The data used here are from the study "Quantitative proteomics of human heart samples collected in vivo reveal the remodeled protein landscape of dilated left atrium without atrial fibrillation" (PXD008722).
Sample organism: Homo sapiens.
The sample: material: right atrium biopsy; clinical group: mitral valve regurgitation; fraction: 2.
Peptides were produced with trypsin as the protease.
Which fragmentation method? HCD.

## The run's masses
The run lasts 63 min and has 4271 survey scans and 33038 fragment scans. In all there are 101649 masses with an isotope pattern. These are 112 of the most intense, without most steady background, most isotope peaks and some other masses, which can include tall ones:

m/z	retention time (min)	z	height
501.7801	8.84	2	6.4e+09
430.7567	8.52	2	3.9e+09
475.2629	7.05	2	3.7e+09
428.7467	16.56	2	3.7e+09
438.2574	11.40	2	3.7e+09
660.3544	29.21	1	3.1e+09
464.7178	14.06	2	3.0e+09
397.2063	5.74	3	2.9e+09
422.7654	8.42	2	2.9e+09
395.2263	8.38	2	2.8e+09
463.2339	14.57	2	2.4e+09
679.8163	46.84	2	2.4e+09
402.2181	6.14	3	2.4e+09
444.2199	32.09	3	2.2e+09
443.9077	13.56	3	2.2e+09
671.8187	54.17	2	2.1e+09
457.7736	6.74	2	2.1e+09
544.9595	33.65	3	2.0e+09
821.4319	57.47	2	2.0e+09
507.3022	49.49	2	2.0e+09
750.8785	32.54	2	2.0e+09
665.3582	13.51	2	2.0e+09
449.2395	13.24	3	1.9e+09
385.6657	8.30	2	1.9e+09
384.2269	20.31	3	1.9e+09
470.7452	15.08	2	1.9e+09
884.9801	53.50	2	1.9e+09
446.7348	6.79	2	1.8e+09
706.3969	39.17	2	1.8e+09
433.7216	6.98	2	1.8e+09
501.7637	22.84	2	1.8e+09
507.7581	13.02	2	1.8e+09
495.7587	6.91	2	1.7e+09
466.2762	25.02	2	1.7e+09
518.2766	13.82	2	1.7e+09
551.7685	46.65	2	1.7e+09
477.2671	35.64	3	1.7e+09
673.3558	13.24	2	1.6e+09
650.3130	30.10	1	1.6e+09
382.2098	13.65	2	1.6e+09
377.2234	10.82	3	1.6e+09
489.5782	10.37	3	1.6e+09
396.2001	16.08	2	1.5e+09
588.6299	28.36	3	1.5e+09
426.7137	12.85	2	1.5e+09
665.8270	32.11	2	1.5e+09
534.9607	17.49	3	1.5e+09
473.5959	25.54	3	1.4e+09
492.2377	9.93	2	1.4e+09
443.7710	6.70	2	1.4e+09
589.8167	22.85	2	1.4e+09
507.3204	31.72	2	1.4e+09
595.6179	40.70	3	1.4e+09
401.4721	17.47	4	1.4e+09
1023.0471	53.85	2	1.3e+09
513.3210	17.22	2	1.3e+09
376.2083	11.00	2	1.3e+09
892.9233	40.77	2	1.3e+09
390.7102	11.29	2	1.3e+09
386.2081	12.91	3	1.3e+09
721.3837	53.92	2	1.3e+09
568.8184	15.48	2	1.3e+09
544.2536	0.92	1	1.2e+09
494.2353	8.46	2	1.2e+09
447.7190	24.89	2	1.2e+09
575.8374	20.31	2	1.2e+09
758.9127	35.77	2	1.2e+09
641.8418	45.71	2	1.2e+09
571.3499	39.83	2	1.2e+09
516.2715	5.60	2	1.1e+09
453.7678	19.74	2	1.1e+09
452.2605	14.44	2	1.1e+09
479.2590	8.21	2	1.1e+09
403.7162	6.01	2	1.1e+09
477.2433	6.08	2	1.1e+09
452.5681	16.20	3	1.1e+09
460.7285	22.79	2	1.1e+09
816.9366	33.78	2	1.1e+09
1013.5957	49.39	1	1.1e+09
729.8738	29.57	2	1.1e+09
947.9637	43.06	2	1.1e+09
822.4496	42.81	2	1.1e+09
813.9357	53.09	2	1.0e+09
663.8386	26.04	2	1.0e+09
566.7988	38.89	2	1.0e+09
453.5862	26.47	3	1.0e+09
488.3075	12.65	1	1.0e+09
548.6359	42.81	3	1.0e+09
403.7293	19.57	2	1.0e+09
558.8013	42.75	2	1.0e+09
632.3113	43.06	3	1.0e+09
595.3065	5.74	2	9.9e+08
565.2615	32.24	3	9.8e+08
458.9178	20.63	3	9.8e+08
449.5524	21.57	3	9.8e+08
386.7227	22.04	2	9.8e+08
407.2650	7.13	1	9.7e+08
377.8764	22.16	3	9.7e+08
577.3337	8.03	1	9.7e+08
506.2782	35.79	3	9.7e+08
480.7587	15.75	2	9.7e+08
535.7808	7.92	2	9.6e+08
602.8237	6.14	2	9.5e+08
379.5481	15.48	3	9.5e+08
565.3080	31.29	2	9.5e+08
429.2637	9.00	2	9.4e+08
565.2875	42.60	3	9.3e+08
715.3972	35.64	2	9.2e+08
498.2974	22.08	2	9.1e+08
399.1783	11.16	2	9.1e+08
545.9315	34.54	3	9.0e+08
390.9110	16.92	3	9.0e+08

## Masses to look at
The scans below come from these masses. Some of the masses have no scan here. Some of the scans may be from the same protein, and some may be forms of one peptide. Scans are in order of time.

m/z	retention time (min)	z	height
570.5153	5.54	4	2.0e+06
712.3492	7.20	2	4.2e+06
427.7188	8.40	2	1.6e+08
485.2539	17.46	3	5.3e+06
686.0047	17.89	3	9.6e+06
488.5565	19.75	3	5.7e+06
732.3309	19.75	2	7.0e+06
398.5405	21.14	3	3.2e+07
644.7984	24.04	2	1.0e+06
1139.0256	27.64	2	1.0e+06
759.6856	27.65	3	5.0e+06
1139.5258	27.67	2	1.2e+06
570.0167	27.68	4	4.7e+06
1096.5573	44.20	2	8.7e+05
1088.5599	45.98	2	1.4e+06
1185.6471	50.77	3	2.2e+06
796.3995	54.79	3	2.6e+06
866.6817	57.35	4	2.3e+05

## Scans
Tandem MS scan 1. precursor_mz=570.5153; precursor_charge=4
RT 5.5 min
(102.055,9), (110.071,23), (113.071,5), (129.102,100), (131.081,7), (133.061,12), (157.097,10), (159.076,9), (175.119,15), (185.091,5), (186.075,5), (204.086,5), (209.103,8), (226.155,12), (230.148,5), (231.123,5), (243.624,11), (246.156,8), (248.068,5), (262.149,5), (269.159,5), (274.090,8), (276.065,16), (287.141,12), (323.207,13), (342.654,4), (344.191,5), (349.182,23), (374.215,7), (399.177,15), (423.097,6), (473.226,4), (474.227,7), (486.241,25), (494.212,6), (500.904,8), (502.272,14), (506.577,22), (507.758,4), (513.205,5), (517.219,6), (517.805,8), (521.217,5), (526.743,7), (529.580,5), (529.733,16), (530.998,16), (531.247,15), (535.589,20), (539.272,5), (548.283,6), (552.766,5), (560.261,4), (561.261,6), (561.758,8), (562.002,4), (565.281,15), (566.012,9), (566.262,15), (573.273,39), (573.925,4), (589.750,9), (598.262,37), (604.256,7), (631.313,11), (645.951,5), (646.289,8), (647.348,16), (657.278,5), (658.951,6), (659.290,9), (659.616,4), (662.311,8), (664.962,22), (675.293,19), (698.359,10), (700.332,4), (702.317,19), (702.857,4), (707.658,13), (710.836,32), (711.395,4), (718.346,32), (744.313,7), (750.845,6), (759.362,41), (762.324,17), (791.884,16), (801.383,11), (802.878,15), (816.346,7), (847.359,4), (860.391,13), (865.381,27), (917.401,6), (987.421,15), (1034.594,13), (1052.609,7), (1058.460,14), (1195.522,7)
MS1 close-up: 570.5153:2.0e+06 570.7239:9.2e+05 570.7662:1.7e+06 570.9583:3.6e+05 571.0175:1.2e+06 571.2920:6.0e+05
Fragment annotation: Imm-E 102.055, Imm-H 110.071, a2+ 131.081, SP-CO internal 157.097, b2+ 159.076, y1+ 175.119, SP internal 185.091, HA internal 209.103, PK internal 226.155, TK internal 230.148, y4++ 243.624, y2+ 262.149, b3-H2O+ 269.159, y5++ 287.141, PPK internal 323.207, y6-H2O++ 342.654, b4+ 344.191, y3+ 349.182, y11+++ 399.177, y13+++ 474.227, y4+ 486.241, y9++ 494.212, y14+++ 506.577, y10-NH3++ 521.217, y10++ 529.733, y20++++ 530.998, y20++++ iso1 531.247, y15+++ 535.589, b6+ 560.261, precursor-H2O++++ 566.012, precursor-NH3++++ 566.262, y5+ 573.273, y16+++ 573.925, y11-NH3++ 589.750, y11++ 598.262, y18+++ 645.951, y18+++ iso1 646.289, b7-H2O+ 657.278, y12++ 662.311, y19+++ 664.962, b7+ 675.293, y6+ 702.317, y20+++ 707.658, y13++ 710.836, b8-H2O+ 744.313, y14-NH3++ 750.845, y14++ 759.362, b8+ 762.324, y15++ 802.878, y16++ 860.391, y9+ 987.421, y10+ 1058.460, y11+ 1195.522
Best match: GTKGSEDSPPKHAGNNESHSSR (almost certain, 99%)
Source protein: Phosphatidylserine synthase 1 (PTDSS1, P48651)

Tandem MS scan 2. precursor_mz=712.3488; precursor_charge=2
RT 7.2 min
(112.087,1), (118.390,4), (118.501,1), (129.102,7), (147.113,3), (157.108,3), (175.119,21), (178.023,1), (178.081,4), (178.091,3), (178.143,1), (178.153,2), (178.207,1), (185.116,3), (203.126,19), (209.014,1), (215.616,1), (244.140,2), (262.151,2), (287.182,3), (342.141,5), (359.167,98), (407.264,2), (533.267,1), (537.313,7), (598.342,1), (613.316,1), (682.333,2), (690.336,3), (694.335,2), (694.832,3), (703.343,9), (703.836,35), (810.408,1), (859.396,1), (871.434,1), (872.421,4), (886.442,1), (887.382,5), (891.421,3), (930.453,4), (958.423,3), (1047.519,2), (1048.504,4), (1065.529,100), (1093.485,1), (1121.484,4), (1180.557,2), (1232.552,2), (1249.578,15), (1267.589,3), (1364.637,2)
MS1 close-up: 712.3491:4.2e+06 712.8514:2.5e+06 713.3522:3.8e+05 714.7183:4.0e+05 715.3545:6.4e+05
Fragment annotation: Imm-R-NH3 112.087, y1-H2O+ 157.108, y1+ 175.119, b2+ 244.140, b3-NH3+ 342.141, b3+ 359.167, y10++ 533.267, y4+ 537.313, precursor-H2O++ 703.343, precursor-NH3++ 703.836, y7+ 810.408, b9+ 887.382, b10+ 958.423, y10-H2O+ 1047.519, y10-NH3+ 1048.504, y10+ 1065.529, a11+ 1093.485, b11+ 1121.484, y11+ 1180.557, b12-NH3+ 1232.552, b12+ 1249.578, y12+ 1267.589
Best match: RSDPGTSGEAYKR (almost certain, 99%)
Source protein: Presenilin-associated rhomboid-like protein, mitochondrial (PARL, Q9H300)

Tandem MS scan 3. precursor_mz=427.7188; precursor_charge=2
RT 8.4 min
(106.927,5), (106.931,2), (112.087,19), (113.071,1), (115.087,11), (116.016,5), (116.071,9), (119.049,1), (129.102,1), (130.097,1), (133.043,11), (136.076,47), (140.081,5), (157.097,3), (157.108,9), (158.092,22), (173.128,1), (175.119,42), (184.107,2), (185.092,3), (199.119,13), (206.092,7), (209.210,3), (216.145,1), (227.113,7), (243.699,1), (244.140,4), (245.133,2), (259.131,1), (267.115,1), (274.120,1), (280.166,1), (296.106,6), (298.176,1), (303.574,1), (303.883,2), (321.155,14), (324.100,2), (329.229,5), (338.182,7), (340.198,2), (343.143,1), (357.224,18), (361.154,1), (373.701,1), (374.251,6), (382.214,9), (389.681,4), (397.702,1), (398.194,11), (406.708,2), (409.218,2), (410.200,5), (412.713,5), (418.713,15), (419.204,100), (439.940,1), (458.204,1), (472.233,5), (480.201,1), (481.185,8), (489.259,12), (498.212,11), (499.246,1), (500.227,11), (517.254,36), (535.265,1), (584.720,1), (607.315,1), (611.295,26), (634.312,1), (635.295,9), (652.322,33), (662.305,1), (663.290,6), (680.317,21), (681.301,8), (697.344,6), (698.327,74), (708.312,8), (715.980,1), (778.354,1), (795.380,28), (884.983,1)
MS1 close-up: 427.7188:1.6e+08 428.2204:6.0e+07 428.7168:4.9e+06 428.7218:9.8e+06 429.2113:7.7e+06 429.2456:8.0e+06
Fragment annotation: no ion series assigned
Best match: none found

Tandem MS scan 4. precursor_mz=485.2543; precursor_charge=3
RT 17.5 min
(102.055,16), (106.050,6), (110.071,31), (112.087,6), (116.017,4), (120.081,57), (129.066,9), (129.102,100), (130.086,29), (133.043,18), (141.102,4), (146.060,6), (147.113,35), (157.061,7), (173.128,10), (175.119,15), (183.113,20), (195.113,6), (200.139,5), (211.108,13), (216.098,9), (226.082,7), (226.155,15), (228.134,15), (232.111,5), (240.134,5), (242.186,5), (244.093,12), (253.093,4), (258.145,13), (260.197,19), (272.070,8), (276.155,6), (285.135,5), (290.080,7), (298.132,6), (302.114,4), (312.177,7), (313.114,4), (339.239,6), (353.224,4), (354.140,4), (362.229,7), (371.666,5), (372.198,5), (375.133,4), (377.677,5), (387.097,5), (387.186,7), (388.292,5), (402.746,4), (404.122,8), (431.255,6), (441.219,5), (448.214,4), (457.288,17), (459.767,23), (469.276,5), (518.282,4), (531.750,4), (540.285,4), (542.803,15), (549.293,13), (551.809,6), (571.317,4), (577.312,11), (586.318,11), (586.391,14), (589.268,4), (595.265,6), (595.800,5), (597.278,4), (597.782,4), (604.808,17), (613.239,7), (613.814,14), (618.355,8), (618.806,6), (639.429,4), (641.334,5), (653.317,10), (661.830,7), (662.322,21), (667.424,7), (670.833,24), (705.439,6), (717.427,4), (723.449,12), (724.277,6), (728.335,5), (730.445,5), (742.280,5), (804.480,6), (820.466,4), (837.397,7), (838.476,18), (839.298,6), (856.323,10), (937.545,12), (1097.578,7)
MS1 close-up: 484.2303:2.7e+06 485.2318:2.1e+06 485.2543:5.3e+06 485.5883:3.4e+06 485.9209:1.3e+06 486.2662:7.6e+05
Fragment annotation: Imm-E 102.055, Imm-H 110.071, y1-H2O+ 129.102, y1-NH3+ 130.086, Imm-C(cam) 133.043, y1+ 147.113, a2+ 200.139, b2-NH3+ 211.108, b2+ 228.134, y2-H2O+ 242.186, y2+ 260.197, PKL internal 339.239, y6-H2O++ 353.224, DHT internal 354.140, y6++ 362.229, C(cam)VD internal 375.133, y3+ 388.292, NEC(cam) internal 404.122, y8++ 469.276, y9-H2O++ 540.285, y9++ 549.293, y5+ 586.391, b10-NH3++ 589.268, b10++ 597.782, y10-H2O++ 604.808, y10++ 613.814, y11-H2O++ 661.830, y11-NH3++ 662.322, y11++ 670.833, y6-H2O+ 705.439, y6+ 723.449, y7-H2O+ 820.466, y7+ 838.476, y8+ 937.545, y9+ 1097.578
Best match: LNEC(cam)VDHTPKLK (almost certain, 99%)
Source protein: Glutathione S-transferase omega-1 (GSTO1, P78417)

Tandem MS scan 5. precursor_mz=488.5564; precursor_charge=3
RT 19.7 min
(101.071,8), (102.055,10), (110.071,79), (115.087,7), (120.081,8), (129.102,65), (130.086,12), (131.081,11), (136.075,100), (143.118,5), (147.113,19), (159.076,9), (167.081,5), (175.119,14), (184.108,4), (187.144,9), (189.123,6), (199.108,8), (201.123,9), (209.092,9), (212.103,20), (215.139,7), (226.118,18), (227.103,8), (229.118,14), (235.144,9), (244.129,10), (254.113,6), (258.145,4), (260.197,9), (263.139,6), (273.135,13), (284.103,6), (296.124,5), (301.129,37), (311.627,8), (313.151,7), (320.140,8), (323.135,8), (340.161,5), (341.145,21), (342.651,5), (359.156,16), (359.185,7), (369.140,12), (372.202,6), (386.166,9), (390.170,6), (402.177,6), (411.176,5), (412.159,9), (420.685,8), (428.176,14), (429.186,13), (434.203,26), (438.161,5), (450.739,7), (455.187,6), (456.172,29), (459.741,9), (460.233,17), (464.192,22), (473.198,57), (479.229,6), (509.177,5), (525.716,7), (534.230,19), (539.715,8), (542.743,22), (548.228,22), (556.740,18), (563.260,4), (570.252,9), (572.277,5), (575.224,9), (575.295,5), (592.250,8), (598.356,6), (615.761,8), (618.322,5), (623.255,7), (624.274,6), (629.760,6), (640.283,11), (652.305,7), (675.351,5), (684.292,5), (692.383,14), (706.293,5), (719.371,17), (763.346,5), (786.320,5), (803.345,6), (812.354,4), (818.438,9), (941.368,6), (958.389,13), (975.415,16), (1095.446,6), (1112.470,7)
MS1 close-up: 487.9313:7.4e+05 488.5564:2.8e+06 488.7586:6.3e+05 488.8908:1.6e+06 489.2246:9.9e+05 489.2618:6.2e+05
Fragment annotation: Imm-Q 101.071, Imm-H 110.071, Imm-Y 136.075, y2+ 189.123, b2-H2O+ 226.118, b2-NH3+ 227.103, b2+ 244.129, PNQ internal 340.161, b3-H2O+ 341.145, b6++ 342.651, b3+ 359.156, QYH internal 429.186, b4-H2O+ 455.187, b4-NH3+ 456.172, YHY internal 464.192, b4+ 473.198, b9-NH3++ 548.228, b9++ 556.740, YHYV internal 563.260, b5+ 570.252, QYHY internal 592.250, b10-NH3++ 629.760, PNQYH internal 640.283, y5+ 652.305, b6+ 684.292, y6-NH3+ 763.346, PNQYHY internal 803.345, b7+ 812.354, b8-NH3+ 958.389, b8+ 975.415, b9-NH3+ 1095.446, b9+ 1112.470
Best match: DKDNPNQYHYVA (almost certain, 98%)
Source protein: Cullin-4A (CUL4A, Q13619)

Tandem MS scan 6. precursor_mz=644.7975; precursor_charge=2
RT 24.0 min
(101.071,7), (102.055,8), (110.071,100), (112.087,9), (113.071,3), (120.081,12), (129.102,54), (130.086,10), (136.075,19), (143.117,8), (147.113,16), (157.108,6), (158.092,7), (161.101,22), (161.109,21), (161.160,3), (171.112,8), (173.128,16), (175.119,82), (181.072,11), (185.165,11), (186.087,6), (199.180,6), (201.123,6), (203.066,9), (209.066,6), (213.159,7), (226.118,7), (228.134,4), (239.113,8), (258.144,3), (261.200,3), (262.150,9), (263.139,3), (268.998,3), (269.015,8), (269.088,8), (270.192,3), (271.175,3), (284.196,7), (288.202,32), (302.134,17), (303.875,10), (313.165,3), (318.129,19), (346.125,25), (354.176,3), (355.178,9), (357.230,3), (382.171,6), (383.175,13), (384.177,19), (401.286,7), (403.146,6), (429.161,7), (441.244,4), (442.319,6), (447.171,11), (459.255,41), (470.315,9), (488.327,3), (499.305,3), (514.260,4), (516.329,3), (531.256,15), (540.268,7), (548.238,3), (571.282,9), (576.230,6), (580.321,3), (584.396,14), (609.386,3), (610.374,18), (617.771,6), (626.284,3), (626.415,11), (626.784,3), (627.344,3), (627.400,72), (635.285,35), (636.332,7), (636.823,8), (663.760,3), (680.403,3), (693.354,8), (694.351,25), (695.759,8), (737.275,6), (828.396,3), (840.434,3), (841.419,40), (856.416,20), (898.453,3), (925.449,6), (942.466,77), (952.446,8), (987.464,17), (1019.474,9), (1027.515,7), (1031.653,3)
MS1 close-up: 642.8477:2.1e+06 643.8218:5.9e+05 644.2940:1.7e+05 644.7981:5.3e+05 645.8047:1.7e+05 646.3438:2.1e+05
Fragment annotation: y1-H2O+ 129.102, y1-NH3+ 130.086, Imm-Y 136.075, y1+ 147.113, b2+ 203.066, b3+ 302.134, y5+ 693.354, y6+ 856.416, y7+ 987.464
Best match: SDVMYTDW(ox)KK (less likely, 25%)
Source protein: Alpha-1-acid glycoprotein 2 (ORM2, P19652), if the peptide is right

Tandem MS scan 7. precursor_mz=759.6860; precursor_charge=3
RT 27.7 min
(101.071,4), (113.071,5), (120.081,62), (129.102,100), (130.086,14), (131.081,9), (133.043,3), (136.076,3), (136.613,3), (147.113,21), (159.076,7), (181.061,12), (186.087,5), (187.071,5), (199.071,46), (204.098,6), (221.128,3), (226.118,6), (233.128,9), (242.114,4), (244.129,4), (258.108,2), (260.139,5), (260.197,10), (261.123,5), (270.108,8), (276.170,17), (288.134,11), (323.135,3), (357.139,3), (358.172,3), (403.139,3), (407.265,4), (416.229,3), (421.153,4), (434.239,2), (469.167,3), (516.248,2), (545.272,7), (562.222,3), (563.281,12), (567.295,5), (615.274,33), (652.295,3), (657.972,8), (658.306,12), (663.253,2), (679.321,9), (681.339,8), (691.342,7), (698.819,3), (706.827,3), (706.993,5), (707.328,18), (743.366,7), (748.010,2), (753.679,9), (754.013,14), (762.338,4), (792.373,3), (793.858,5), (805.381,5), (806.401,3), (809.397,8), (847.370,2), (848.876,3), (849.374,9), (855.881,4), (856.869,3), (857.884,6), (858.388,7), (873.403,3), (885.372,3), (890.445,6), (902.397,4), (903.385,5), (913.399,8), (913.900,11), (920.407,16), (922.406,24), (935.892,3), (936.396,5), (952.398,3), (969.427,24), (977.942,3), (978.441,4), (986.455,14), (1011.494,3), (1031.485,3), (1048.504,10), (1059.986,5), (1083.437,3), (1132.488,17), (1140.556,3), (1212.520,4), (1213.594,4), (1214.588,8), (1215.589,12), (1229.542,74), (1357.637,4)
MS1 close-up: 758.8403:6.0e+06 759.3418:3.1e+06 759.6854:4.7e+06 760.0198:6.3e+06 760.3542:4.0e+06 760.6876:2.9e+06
Fragment annotation: Imm-Q 101.071, Imm-F 120.081, y1-H2O+ 129.102, y1-NH3+ 130.086, a2+ 131.081, Imm-C(cam) 133.043, Imm-Y 136.076, y1+ 147.113, b2+ 159.076, PY-CO internal 233.128, DK internal 244.129, EQ internal 258.108, y2+ 260.197, PY internal 261.123, FK internal 276.170, b3-H2O+ 288.134, NDK internal 358.172, C(cam)QN internal 403.139, y3+ 407.265, b4-H2O+ 416.229, PYC(cam) internal 421.153, b4+ 434.239, b5-H2O+ 545.272, b5+ 563.281, y4+ 567.295, y9++ 615.274, y15+++ 657.972, y15+++ iso1 658.306, PYC(cam)QN internal 663.253, y10++ 679.321, y5+ 681.339, b6+ 691.342, y16+++ 706.993, precursor-H2O+++ 753.679, precursor-NH3+++ 754.013, y6-NH3+ 792.373, y12++ 793.858, b7+ 805.381, y6+ 809.397, b14-NH3++ 847.370, y13-H2O++ 848.876, y13-NH3++ 849.374, b14++ 855.881, y13++ 857.884, y13++ iso1 858.388, b8-H2O+ 902.397, b8-NH3+ 903.385, y14-H2O++ 913.399, y14-NH3++ 913.900, b8+ 920.407, y14++ 922.406, b15++ 935.892, b15++ iso1 936.396, y7-NH3+ 952.398, y7+ 969.427, y15-NH3++ 977.942, y15-NH3++ iso1 978.441, y15++ 986.455, b9-NH3+ 1031.485, b9+ 1048.504, y16++ 1059.986, y8+ 1132.488, y9-NH3+ 1212.520, y9+ 1229.542, y10+ 1357.637
Best match: GTFKEQNDKPYC(cam)QNC(cam)FLK (almost certain, 99%)
Source protein: Paxillin (PXN, P49023)

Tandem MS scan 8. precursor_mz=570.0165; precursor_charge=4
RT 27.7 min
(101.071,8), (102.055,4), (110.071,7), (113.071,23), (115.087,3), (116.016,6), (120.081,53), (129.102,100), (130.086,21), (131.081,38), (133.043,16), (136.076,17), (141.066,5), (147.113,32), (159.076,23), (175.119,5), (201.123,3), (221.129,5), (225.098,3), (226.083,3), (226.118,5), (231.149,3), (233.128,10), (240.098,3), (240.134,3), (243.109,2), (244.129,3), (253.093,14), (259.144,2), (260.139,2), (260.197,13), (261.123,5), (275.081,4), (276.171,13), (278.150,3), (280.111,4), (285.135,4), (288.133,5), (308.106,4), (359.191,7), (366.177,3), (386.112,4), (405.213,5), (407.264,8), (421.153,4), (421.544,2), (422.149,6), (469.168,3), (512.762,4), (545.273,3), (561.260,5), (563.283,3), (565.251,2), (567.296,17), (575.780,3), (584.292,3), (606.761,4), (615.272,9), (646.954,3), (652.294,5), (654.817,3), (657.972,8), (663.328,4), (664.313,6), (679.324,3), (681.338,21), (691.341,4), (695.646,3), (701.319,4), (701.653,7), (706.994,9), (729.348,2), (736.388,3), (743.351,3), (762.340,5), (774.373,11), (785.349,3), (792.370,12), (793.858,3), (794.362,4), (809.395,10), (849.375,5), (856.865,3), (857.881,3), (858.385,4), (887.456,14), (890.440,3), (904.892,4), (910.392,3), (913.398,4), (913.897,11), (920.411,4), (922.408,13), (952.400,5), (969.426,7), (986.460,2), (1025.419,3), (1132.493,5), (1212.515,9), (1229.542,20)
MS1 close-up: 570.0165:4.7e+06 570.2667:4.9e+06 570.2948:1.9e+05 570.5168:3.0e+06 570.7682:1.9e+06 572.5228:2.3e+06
Same neutral mass as scan 7, at another charge and at about the same time. Recurring here: that scan's y9++, y10++, y12++, y13++, y14++, y15++, y15+++ and y16+++.
Fragment annotation: Imm-Q 101.071, Imm-E 102.055, Imm-F 120.081, y1-H2O+ 129.102, y1-NH3+ 130.086, a2+ 131.081, Imm-C(cam) 133.043, Imm-Y 136.076, b2-H2O+ 141.066, y1+ 147.113, b2+ 159.076, PY-CO internal 233.128, QN internal 243.109, DK internal 244.129, y2+ 260.197, PY internal 261.123, NC(cam) internal 275.081, FK internal 276.171, a3+ 278.150, C(cam)F-CO internal 280.111, b3-H2O+ 288.133, C(cam)F internal 308.106, FKE internal 405.213, y3+ 407.264, PYC(cam) internal 421.153, NC(cam)F internal 422.149, b5-H2O+ 545.273, b5+ 563.283, y4+ 567.296, y9-NH3++ 606.761, y9++ 615.272, b11++ 654.817, y15+++ 657.972, y5-NH3+ 664.313, y10++ 679.324, y5+ 681.338, b6+ 691.341, y16+++ 706.994, y12-NH3++ 785.349, y6-NH3+ 792.370, y12++ 793.858, y12++ iso1 794.362, y6+ 809.395, y13-NH3++ 849.375, y13++ 857.881, y13++ iso1 858.385, y14-H2O++ 913.398, y14-NH3++ 913.897, b8+ 920.411, y14++ 922.408, y7-NH3+ 952.400, y7+ 969.426, y15++ 986.460, y8+ 1132.493, y9-NH3+ 1212.515, y9+ 1229.542
Best match: GTFKEQNDKPYC(cam)QNC(cam)FLK (almost certain, 99%)
Source protein: Paxillin (PXN, P49023)

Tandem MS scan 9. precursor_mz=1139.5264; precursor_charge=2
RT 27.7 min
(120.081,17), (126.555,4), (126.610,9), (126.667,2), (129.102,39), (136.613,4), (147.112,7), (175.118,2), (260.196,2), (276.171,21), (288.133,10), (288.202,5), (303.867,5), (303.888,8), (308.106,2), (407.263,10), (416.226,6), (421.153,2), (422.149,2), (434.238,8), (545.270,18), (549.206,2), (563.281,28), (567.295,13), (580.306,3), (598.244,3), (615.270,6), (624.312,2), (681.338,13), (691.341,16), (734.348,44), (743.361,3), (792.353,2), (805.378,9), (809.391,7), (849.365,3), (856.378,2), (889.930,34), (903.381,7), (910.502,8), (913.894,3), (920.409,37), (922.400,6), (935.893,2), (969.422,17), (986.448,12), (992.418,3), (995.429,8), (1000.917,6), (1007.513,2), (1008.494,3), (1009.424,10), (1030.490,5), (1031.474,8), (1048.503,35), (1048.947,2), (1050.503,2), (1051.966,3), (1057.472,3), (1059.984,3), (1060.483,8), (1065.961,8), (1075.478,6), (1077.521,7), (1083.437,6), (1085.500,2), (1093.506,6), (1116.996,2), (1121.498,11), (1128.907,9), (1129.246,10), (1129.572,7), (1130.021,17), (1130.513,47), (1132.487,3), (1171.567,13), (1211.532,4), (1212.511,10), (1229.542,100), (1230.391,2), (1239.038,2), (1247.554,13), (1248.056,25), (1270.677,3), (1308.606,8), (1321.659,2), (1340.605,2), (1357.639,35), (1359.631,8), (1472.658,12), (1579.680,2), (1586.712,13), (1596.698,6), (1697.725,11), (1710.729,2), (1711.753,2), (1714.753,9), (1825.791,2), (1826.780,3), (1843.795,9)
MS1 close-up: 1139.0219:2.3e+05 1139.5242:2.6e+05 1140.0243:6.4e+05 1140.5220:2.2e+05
Fragment annotation: Imm-F 120.081, y1-H2O+ 129.102, y1+ 147.112, y2+ 260.196, FK internal 276.171, b3-H2O+ 288.133, C(cam)F internal 308.106, y3+ 407.263, b4-H2O+ 416.226, PYC(cam) internal 421.153, NC(cam)F internal 422.149, b4+ 434.238, b5-H2O+ 545.270, PYC(cam)Q internal 549.206, b5+ 563.281, y4+ 567.295, y9++ 615.270, y5+ 681.338, b6+ 691.341, y6-NH3+ 792.353, b7+ 805.378, y6+ 809.391, y13-NH3++ 849.365, b8-NH3+ 903.381, y14-NH3++ 913.894, b8+ 920.409, y14++ 922.400, b15++ 935.893, y7+ 969.422, y15++ 986.448, b16-NH3++ 1000.917, b16++ 1009.424, b9-H2O+ 1030.490, b9-NH3+ 1031.474, b9+ 1048.503, b17-NH3++ 1057.472, y16++ 1059.984, y16++ iso1 1060.483, b17++ 1065.961, precursor-H2O++ 1130.021, precursor-NH3++ 1130.513, y8+ 1132.487, y9-NH3+ 1212.511, y9+ 1229.542, b11+ 1308.606, y10-NH3+ 1340.605, y10+ 1357.639, y11+ 1472.658, b13-NH3+ 1579.680, y12+ 1586.712, b13+ 1596.698, y13-NH3+ 1697.725, b14+ 1710.729, y13+ 1714.753, y14-H2O+ 1825.791, y14-NH3+ 1826.780, y14+ 1843.795
Best match: GTFKEQNDKPYC(cam)QNC(cam)FLK via the M+1 peak (almost certain, 99%)
Source protein: Paxillin (PXN, P49023)

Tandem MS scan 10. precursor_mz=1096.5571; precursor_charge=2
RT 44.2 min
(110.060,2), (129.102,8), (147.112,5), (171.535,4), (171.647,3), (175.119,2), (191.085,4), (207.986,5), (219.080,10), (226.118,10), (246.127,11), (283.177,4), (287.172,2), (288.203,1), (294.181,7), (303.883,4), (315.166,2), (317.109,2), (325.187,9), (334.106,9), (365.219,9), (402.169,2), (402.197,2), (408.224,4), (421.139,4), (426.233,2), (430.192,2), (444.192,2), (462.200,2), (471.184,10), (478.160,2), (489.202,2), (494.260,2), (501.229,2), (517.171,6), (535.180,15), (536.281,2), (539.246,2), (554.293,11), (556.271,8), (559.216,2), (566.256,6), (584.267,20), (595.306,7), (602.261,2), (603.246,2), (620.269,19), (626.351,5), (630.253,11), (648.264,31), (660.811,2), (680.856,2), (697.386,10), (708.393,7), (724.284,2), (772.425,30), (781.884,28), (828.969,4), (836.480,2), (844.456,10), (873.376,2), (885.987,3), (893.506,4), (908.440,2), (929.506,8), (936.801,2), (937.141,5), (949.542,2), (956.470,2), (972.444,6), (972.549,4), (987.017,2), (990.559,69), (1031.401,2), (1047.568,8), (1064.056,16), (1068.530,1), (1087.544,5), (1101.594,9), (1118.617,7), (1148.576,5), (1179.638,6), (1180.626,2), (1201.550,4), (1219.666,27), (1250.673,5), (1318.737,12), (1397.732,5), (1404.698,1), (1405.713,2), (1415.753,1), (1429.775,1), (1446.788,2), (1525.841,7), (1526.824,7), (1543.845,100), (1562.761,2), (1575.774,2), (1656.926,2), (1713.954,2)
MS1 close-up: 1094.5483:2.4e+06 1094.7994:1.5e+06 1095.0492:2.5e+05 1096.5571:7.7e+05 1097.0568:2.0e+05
Fragment annotation: y1-H2O+ 129.102, y1+ 147.112, a2+ 191.085, b2+ 219.080, PQ internal 226.118, PGK internal 283.177, y2+ 294.181, SGGL internal 315.166, DSGG internal 317.109, PQV internal 325.187, b3+ 334.106, y3+ 365.219, b4+ 421.139, PQVT internal 426.233, b6-CH4SO+ 471.184, b5+ 478.160, y4+ 494.260, b6-H2O+ 517.171, b6+ 535.180, PQVTQ internal 554.293, b7-CH4SO+ 584.267, y5+ 595.306, a7+ 620.269, PGKLTE internal 626.351, b7-H2O+ 630.253, b7+ 648.264, y6+ 708.393, y14++ 772.425, y15++ 828.969, y7+ 836.480, b9+ 873.376, y17++ 885.987, y8+ 893.506, b10-CH4SO+ 908.440, y18++ 929.506, b10+ 972.444, y9-H2O+ 972.549, y19++ 987.017, y9+ 990.559, precursor-CH4SO++ 1064.056, precursor-NH3++ 1087.544, y10-NH3+ 1101.594, y10+ 1118.617, b12+ 1201.550, y11+ 1219.666, y12+ 1318.737, y13-NH3+ 1429.775, y13+ 1446.788, y14-H2O+ 1525.841, y14-NH3+ 1526.824, y14+ 1543.845, y15+ 1656.926, y16+ 1713.954
Best match: M(ox)ADSGGLPQVTQPGKLTEAFK via the M+1 peak (almost certain, 99%)
Source protein: Isoform 3 of Protein NDRG4 (NDRG4, Q9ULP0-3) (or a close relative)

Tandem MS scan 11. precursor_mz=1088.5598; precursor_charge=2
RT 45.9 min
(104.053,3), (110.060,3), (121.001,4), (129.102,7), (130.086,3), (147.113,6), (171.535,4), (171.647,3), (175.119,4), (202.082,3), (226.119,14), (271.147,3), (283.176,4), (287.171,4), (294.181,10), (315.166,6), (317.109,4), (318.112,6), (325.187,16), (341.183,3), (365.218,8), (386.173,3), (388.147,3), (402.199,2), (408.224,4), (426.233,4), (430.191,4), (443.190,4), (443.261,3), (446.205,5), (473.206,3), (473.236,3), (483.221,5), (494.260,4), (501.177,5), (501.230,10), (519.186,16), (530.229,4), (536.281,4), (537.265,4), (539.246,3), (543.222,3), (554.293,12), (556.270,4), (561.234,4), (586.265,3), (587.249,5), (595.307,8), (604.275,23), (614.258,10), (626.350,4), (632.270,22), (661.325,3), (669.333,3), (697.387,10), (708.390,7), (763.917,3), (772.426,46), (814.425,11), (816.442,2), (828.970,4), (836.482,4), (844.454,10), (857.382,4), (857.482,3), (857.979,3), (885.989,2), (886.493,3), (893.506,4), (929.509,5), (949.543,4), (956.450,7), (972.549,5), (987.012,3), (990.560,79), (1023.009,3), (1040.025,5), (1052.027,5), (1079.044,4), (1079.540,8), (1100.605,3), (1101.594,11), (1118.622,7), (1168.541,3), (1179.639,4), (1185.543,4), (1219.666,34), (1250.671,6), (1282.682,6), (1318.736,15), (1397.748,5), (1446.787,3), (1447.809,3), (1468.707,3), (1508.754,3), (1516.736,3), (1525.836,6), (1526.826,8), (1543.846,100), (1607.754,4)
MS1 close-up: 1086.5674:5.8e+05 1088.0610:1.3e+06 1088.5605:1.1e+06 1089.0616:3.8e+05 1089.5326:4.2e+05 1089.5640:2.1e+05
Fragment annotation: Imm-M 104.053, y1-H2O+ 129.102, y1-NH3+ 130.086, y1+ 147.113, SGG internal 202.082, PQ internal 226.119, PGK internal 283.176, y2+ 294.181, SGGL internal 315.166, DSGG internal 317.109, b3+ 318.112, PQV internal 325.187, y3+ 365.218, PQVT internal 426.233, y4+ 494.260, b6-H2O+ 501.177, b6+ 519.186, PQVTQ internal 554.293, y5+ 595.307, a7+ 604.275, b7-H2O+ 614.258, PGKLTE internal 626.350, b7+ 632.270, y6+ 708.390, y14-NH3++ 763.917, y14++ 772.426, y15++ 828.970, y7+ 836.482, b9+ 857.382, y16++ 857.482, y16++ iso1 857.979, y17++ 885.989, y17++ iso1 886.493, y8+ 893.506, y18++ 929.509, b10+ 956.450, y9-H2O+ 972.549, y19++ 987.012, y9+ 990.560, precursor-H2O++ 1079.044, precursor-NH3++ 1079.540, y10-H2O+ 1100.605, y10-NH3+ 1101.594, y10+ 1118.622, b12+ 1185.543, y11+ 1219.666, y12+ 1318.736, y13+ 1446.787, y14-H2O+ 1525.836, y14-NH3+ 1526.826, y14+ 1543.846
Best match: MADSGGLPQVTQPGKLTEAFK via the M+1 peak (almost certain, 99%)
Source protein: Isoform 3 of Protein NDRG4 (NDRG4, Q9ULP0-3) (or a close relative)

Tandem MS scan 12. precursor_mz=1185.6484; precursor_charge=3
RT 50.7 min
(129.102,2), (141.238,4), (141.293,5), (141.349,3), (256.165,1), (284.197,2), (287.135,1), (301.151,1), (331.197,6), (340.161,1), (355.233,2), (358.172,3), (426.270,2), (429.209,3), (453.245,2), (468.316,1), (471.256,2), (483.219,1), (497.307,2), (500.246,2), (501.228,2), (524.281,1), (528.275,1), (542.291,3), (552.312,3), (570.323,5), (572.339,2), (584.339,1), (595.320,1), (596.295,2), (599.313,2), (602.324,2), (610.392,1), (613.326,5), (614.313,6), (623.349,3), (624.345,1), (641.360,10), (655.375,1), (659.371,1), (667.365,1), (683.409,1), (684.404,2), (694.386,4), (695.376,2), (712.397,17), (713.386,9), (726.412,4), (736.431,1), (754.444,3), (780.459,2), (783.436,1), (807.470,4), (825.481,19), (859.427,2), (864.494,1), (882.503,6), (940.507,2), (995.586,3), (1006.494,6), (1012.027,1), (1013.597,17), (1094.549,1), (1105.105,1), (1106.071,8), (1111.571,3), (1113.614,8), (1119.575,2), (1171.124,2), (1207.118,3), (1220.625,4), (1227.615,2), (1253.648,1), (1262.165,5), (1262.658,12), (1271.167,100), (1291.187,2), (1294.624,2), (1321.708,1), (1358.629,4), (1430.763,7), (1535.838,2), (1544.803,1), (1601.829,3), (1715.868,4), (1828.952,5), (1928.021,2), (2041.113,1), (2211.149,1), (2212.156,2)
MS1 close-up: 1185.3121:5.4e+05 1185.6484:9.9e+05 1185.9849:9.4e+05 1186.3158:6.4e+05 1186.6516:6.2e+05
Fragment annotation: no ion series assigned
Best match: none found

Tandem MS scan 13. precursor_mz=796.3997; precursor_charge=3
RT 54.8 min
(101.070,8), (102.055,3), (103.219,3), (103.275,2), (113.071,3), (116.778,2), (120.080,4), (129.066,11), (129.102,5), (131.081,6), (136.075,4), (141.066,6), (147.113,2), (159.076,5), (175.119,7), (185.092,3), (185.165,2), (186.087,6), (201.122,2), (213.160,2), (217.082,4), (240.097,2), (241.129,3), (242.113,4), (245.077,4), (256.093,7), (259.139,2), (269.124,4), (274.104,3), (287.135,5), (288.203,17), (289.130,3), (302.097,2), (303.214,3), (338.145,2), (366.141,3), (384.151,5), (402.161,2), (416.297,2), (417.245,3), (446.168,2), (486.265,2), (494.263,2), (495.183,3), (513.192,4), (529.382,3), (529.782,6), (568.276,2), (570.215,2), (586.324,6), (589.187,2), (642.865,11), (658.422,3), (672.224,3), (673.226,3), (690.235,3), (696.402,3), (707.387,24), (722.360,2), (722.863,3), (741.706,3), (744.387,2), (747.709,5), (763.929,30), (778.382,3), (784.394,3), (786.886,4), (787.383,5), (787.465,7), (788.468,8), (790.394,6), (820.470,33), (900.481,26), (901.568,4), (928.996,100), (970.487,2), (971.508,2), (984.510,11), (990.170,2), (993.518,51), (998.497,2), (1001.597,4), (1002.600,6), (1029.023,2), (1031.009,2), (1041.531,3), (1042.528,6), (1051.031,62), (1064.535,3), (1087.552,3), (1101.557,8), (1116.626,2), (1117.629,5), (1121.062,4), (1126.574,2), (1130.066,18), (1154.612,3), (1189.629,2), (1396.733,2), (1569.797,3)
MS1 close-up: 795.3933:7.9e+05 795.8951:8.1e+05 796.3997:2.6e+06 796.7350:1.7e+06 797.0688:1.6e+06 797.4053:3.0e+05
Fragment annotation: a2+ 101.070, Imm-E 102.055, b2+ 129.066, GT-CO internal 131.081, GT-H2O internal 141.066, GT internal 159.076, y1+ 175.119, b3+ 186.087, TD internal 217.082, DE internal 245.077, GTD-H2O internal 256.093, a4+ 259.139, b4-H2O+ 269.124, GTD internal 274.104, b4+ 287.135, y2+ 288.203, DEG internal 302.097, b5-H2O+ 384.151, b5+ 402.161, y3+ 417.245, y8++ 494.263, b6-H2O+ 513.192, y9++ 529.782, b7-H2O+ 570.215, y10++ 586.324, y11++ 642.865, y12++ 707.387, y6+ 744.387, y13++ 763.929, precursor-H2O+++ 790.394, y14++ 820.470, y7+ 900.481, y16++ 928.996, y8-NH3+ 970.487, y17-H2O++ 984.510, y17++ 993.518, y9-NH3+ 1041.531, y18++ 1051.031, y19++ 1101.557, y20-H2O++ 1121.062, y20++ 1130.066, y10-NH3+ 1154.612, y12-NH3+ 1396.733
Best match: GAGTDEGC(cam)LIEILASRTPEEIR (almost certain, 99%)
Source protein: Annexin A4 (ANXA4, P09525)

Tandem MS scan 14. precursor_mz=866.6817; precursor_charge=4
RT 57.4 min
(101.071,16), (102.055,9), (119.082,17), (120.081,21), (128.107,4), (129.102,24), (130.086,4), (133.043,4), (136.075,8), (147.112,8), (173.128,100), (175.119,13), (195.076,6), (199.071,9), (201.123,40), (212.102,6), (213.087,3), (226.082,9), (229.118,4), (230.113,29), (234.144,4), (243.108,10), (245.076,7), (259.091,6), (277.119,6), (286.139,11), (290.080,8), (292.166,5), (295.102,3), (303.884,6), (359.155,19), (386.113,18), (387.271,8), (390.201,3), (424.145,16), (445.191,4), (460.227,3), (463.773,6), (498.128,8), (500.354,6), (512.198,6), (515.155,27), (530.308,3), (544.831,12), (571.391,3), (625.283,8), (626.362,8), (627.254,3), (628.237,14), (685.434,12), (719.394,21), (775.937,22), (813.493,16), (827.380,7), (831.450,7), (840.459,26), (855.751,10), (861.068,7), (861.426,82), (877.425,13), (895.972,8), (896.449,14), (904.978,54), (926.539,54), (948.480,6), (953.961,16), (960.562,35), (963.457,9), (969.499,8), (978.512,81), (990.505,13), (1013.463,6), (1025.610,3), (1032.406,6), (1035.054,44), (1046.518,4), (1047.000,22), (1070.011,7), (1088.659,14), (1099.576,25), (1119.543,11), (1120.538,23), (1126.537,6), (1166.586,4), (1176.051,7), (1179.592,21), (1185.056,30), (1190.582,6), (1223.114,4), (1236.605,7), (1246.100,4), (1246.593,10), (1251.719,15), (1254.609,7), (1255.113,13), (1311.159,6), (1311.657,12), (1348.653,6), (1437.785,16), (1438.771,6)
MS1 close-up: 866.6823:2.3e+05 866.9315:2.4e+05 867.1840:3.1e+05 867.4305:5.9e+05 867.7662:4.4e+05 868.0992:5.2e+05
Fragment annotation: Imm-Q 101.071, Imm-E 102.055, Imm-F 120.081, y1-H2O+ 129.102, y1-NH3+ 130.086, Imm-Y 136.075, y1+ 147.112, a2+ 173.128, b2+ 201.123, b4+ 445.191, y4+ 530.308, y7+ 877.425, y8+ 990.505, y17++ 1070.011, y9+ 1119.543, y19++ 1190.582, y20-NH3++ 1246.100, y20-NH3++ iso1 1246.593, y20++ 1254.609, y20++ iso1 1255.113, y21++ 1311.159, y21++ iso1 1311.657, y11+ 1348.653
Best match: TVEDLDGLIQQIYRDQDLTQEIAM(ox)EHFVK (almost certain, 99%)
Source protein: A-kinase anchor protein 8-like (AKAP8L, Q9ULX6)

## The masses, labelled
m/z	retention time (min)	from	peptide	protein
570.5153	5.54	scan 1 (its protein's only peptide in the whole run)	GTKGSEDSPPKHAGNNESHSSR	PTDSS1 (rests on one peptide)
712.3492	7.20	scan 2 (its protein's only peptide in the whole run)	RSDPGTSGEAYKR	PARL (rests on one peptide)
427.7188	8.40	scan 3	not assigned	-
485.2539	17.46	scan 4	LNEC(cam)VDHTPKLK	GSTO1
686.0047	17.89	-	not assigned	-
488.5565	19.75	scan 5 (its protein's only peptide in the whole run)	DKDNPNQYHYVA	CUL4A (rests on one peptide)
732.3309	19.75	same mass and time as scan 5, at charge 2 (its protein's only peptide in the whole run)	DKDNPNQYHYVA	CUL4A (rests on one peptide)
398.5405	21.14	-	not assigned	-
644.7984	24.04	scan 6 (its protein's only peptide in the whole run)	SDVMYTDW(ox)KK (only a guess)	ORM2, if the peptide is right (rests on one peptide)
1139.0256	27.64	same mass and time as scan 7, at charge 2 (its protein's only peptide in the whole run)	GTFKEQNDKPYC(cam)QNC(cam)FLK	PXN (rests on one peptide)
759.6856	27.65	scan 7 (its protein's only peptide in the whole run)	GTFKEQNDKPYC(cam)QNC(cam)FLK	PXN (rests on one peptide)
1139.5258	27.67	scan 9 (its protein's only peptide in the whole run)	GTFKEQNDKPYC(cam)QNC(cam)FLK via the M+1 peak	PXN (rests on one peptide)
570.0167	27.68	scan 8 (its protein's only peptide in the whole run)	GTFKEQNDKPYC(cam)QNC(cam)FLK	PXN (rests on one peptide)
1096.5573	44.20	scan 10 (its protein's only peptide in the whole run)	M(ox)ADSGGLPQVTQPGKLTEAFK via the M+1 peak	NDRG4 (or a close relative) (rests on one peptide)
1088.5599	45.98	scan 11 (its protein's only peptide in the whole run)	MADSGGLPQVTQPGKLTEAFK via the M+1 peak	NDRG4 (or a close relative) (rests on one peptide)
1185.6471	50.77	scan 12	not assigned	-
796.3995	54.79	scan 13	GAGTDEGC(cam)LIEILASRTPEEIR	ANXA4
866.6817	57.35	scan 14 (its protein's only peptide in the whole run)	TVEDLDGLIQQIYRDQDLTQEIAM(ox)EHFVK	AKAP8L (rests on one peptide)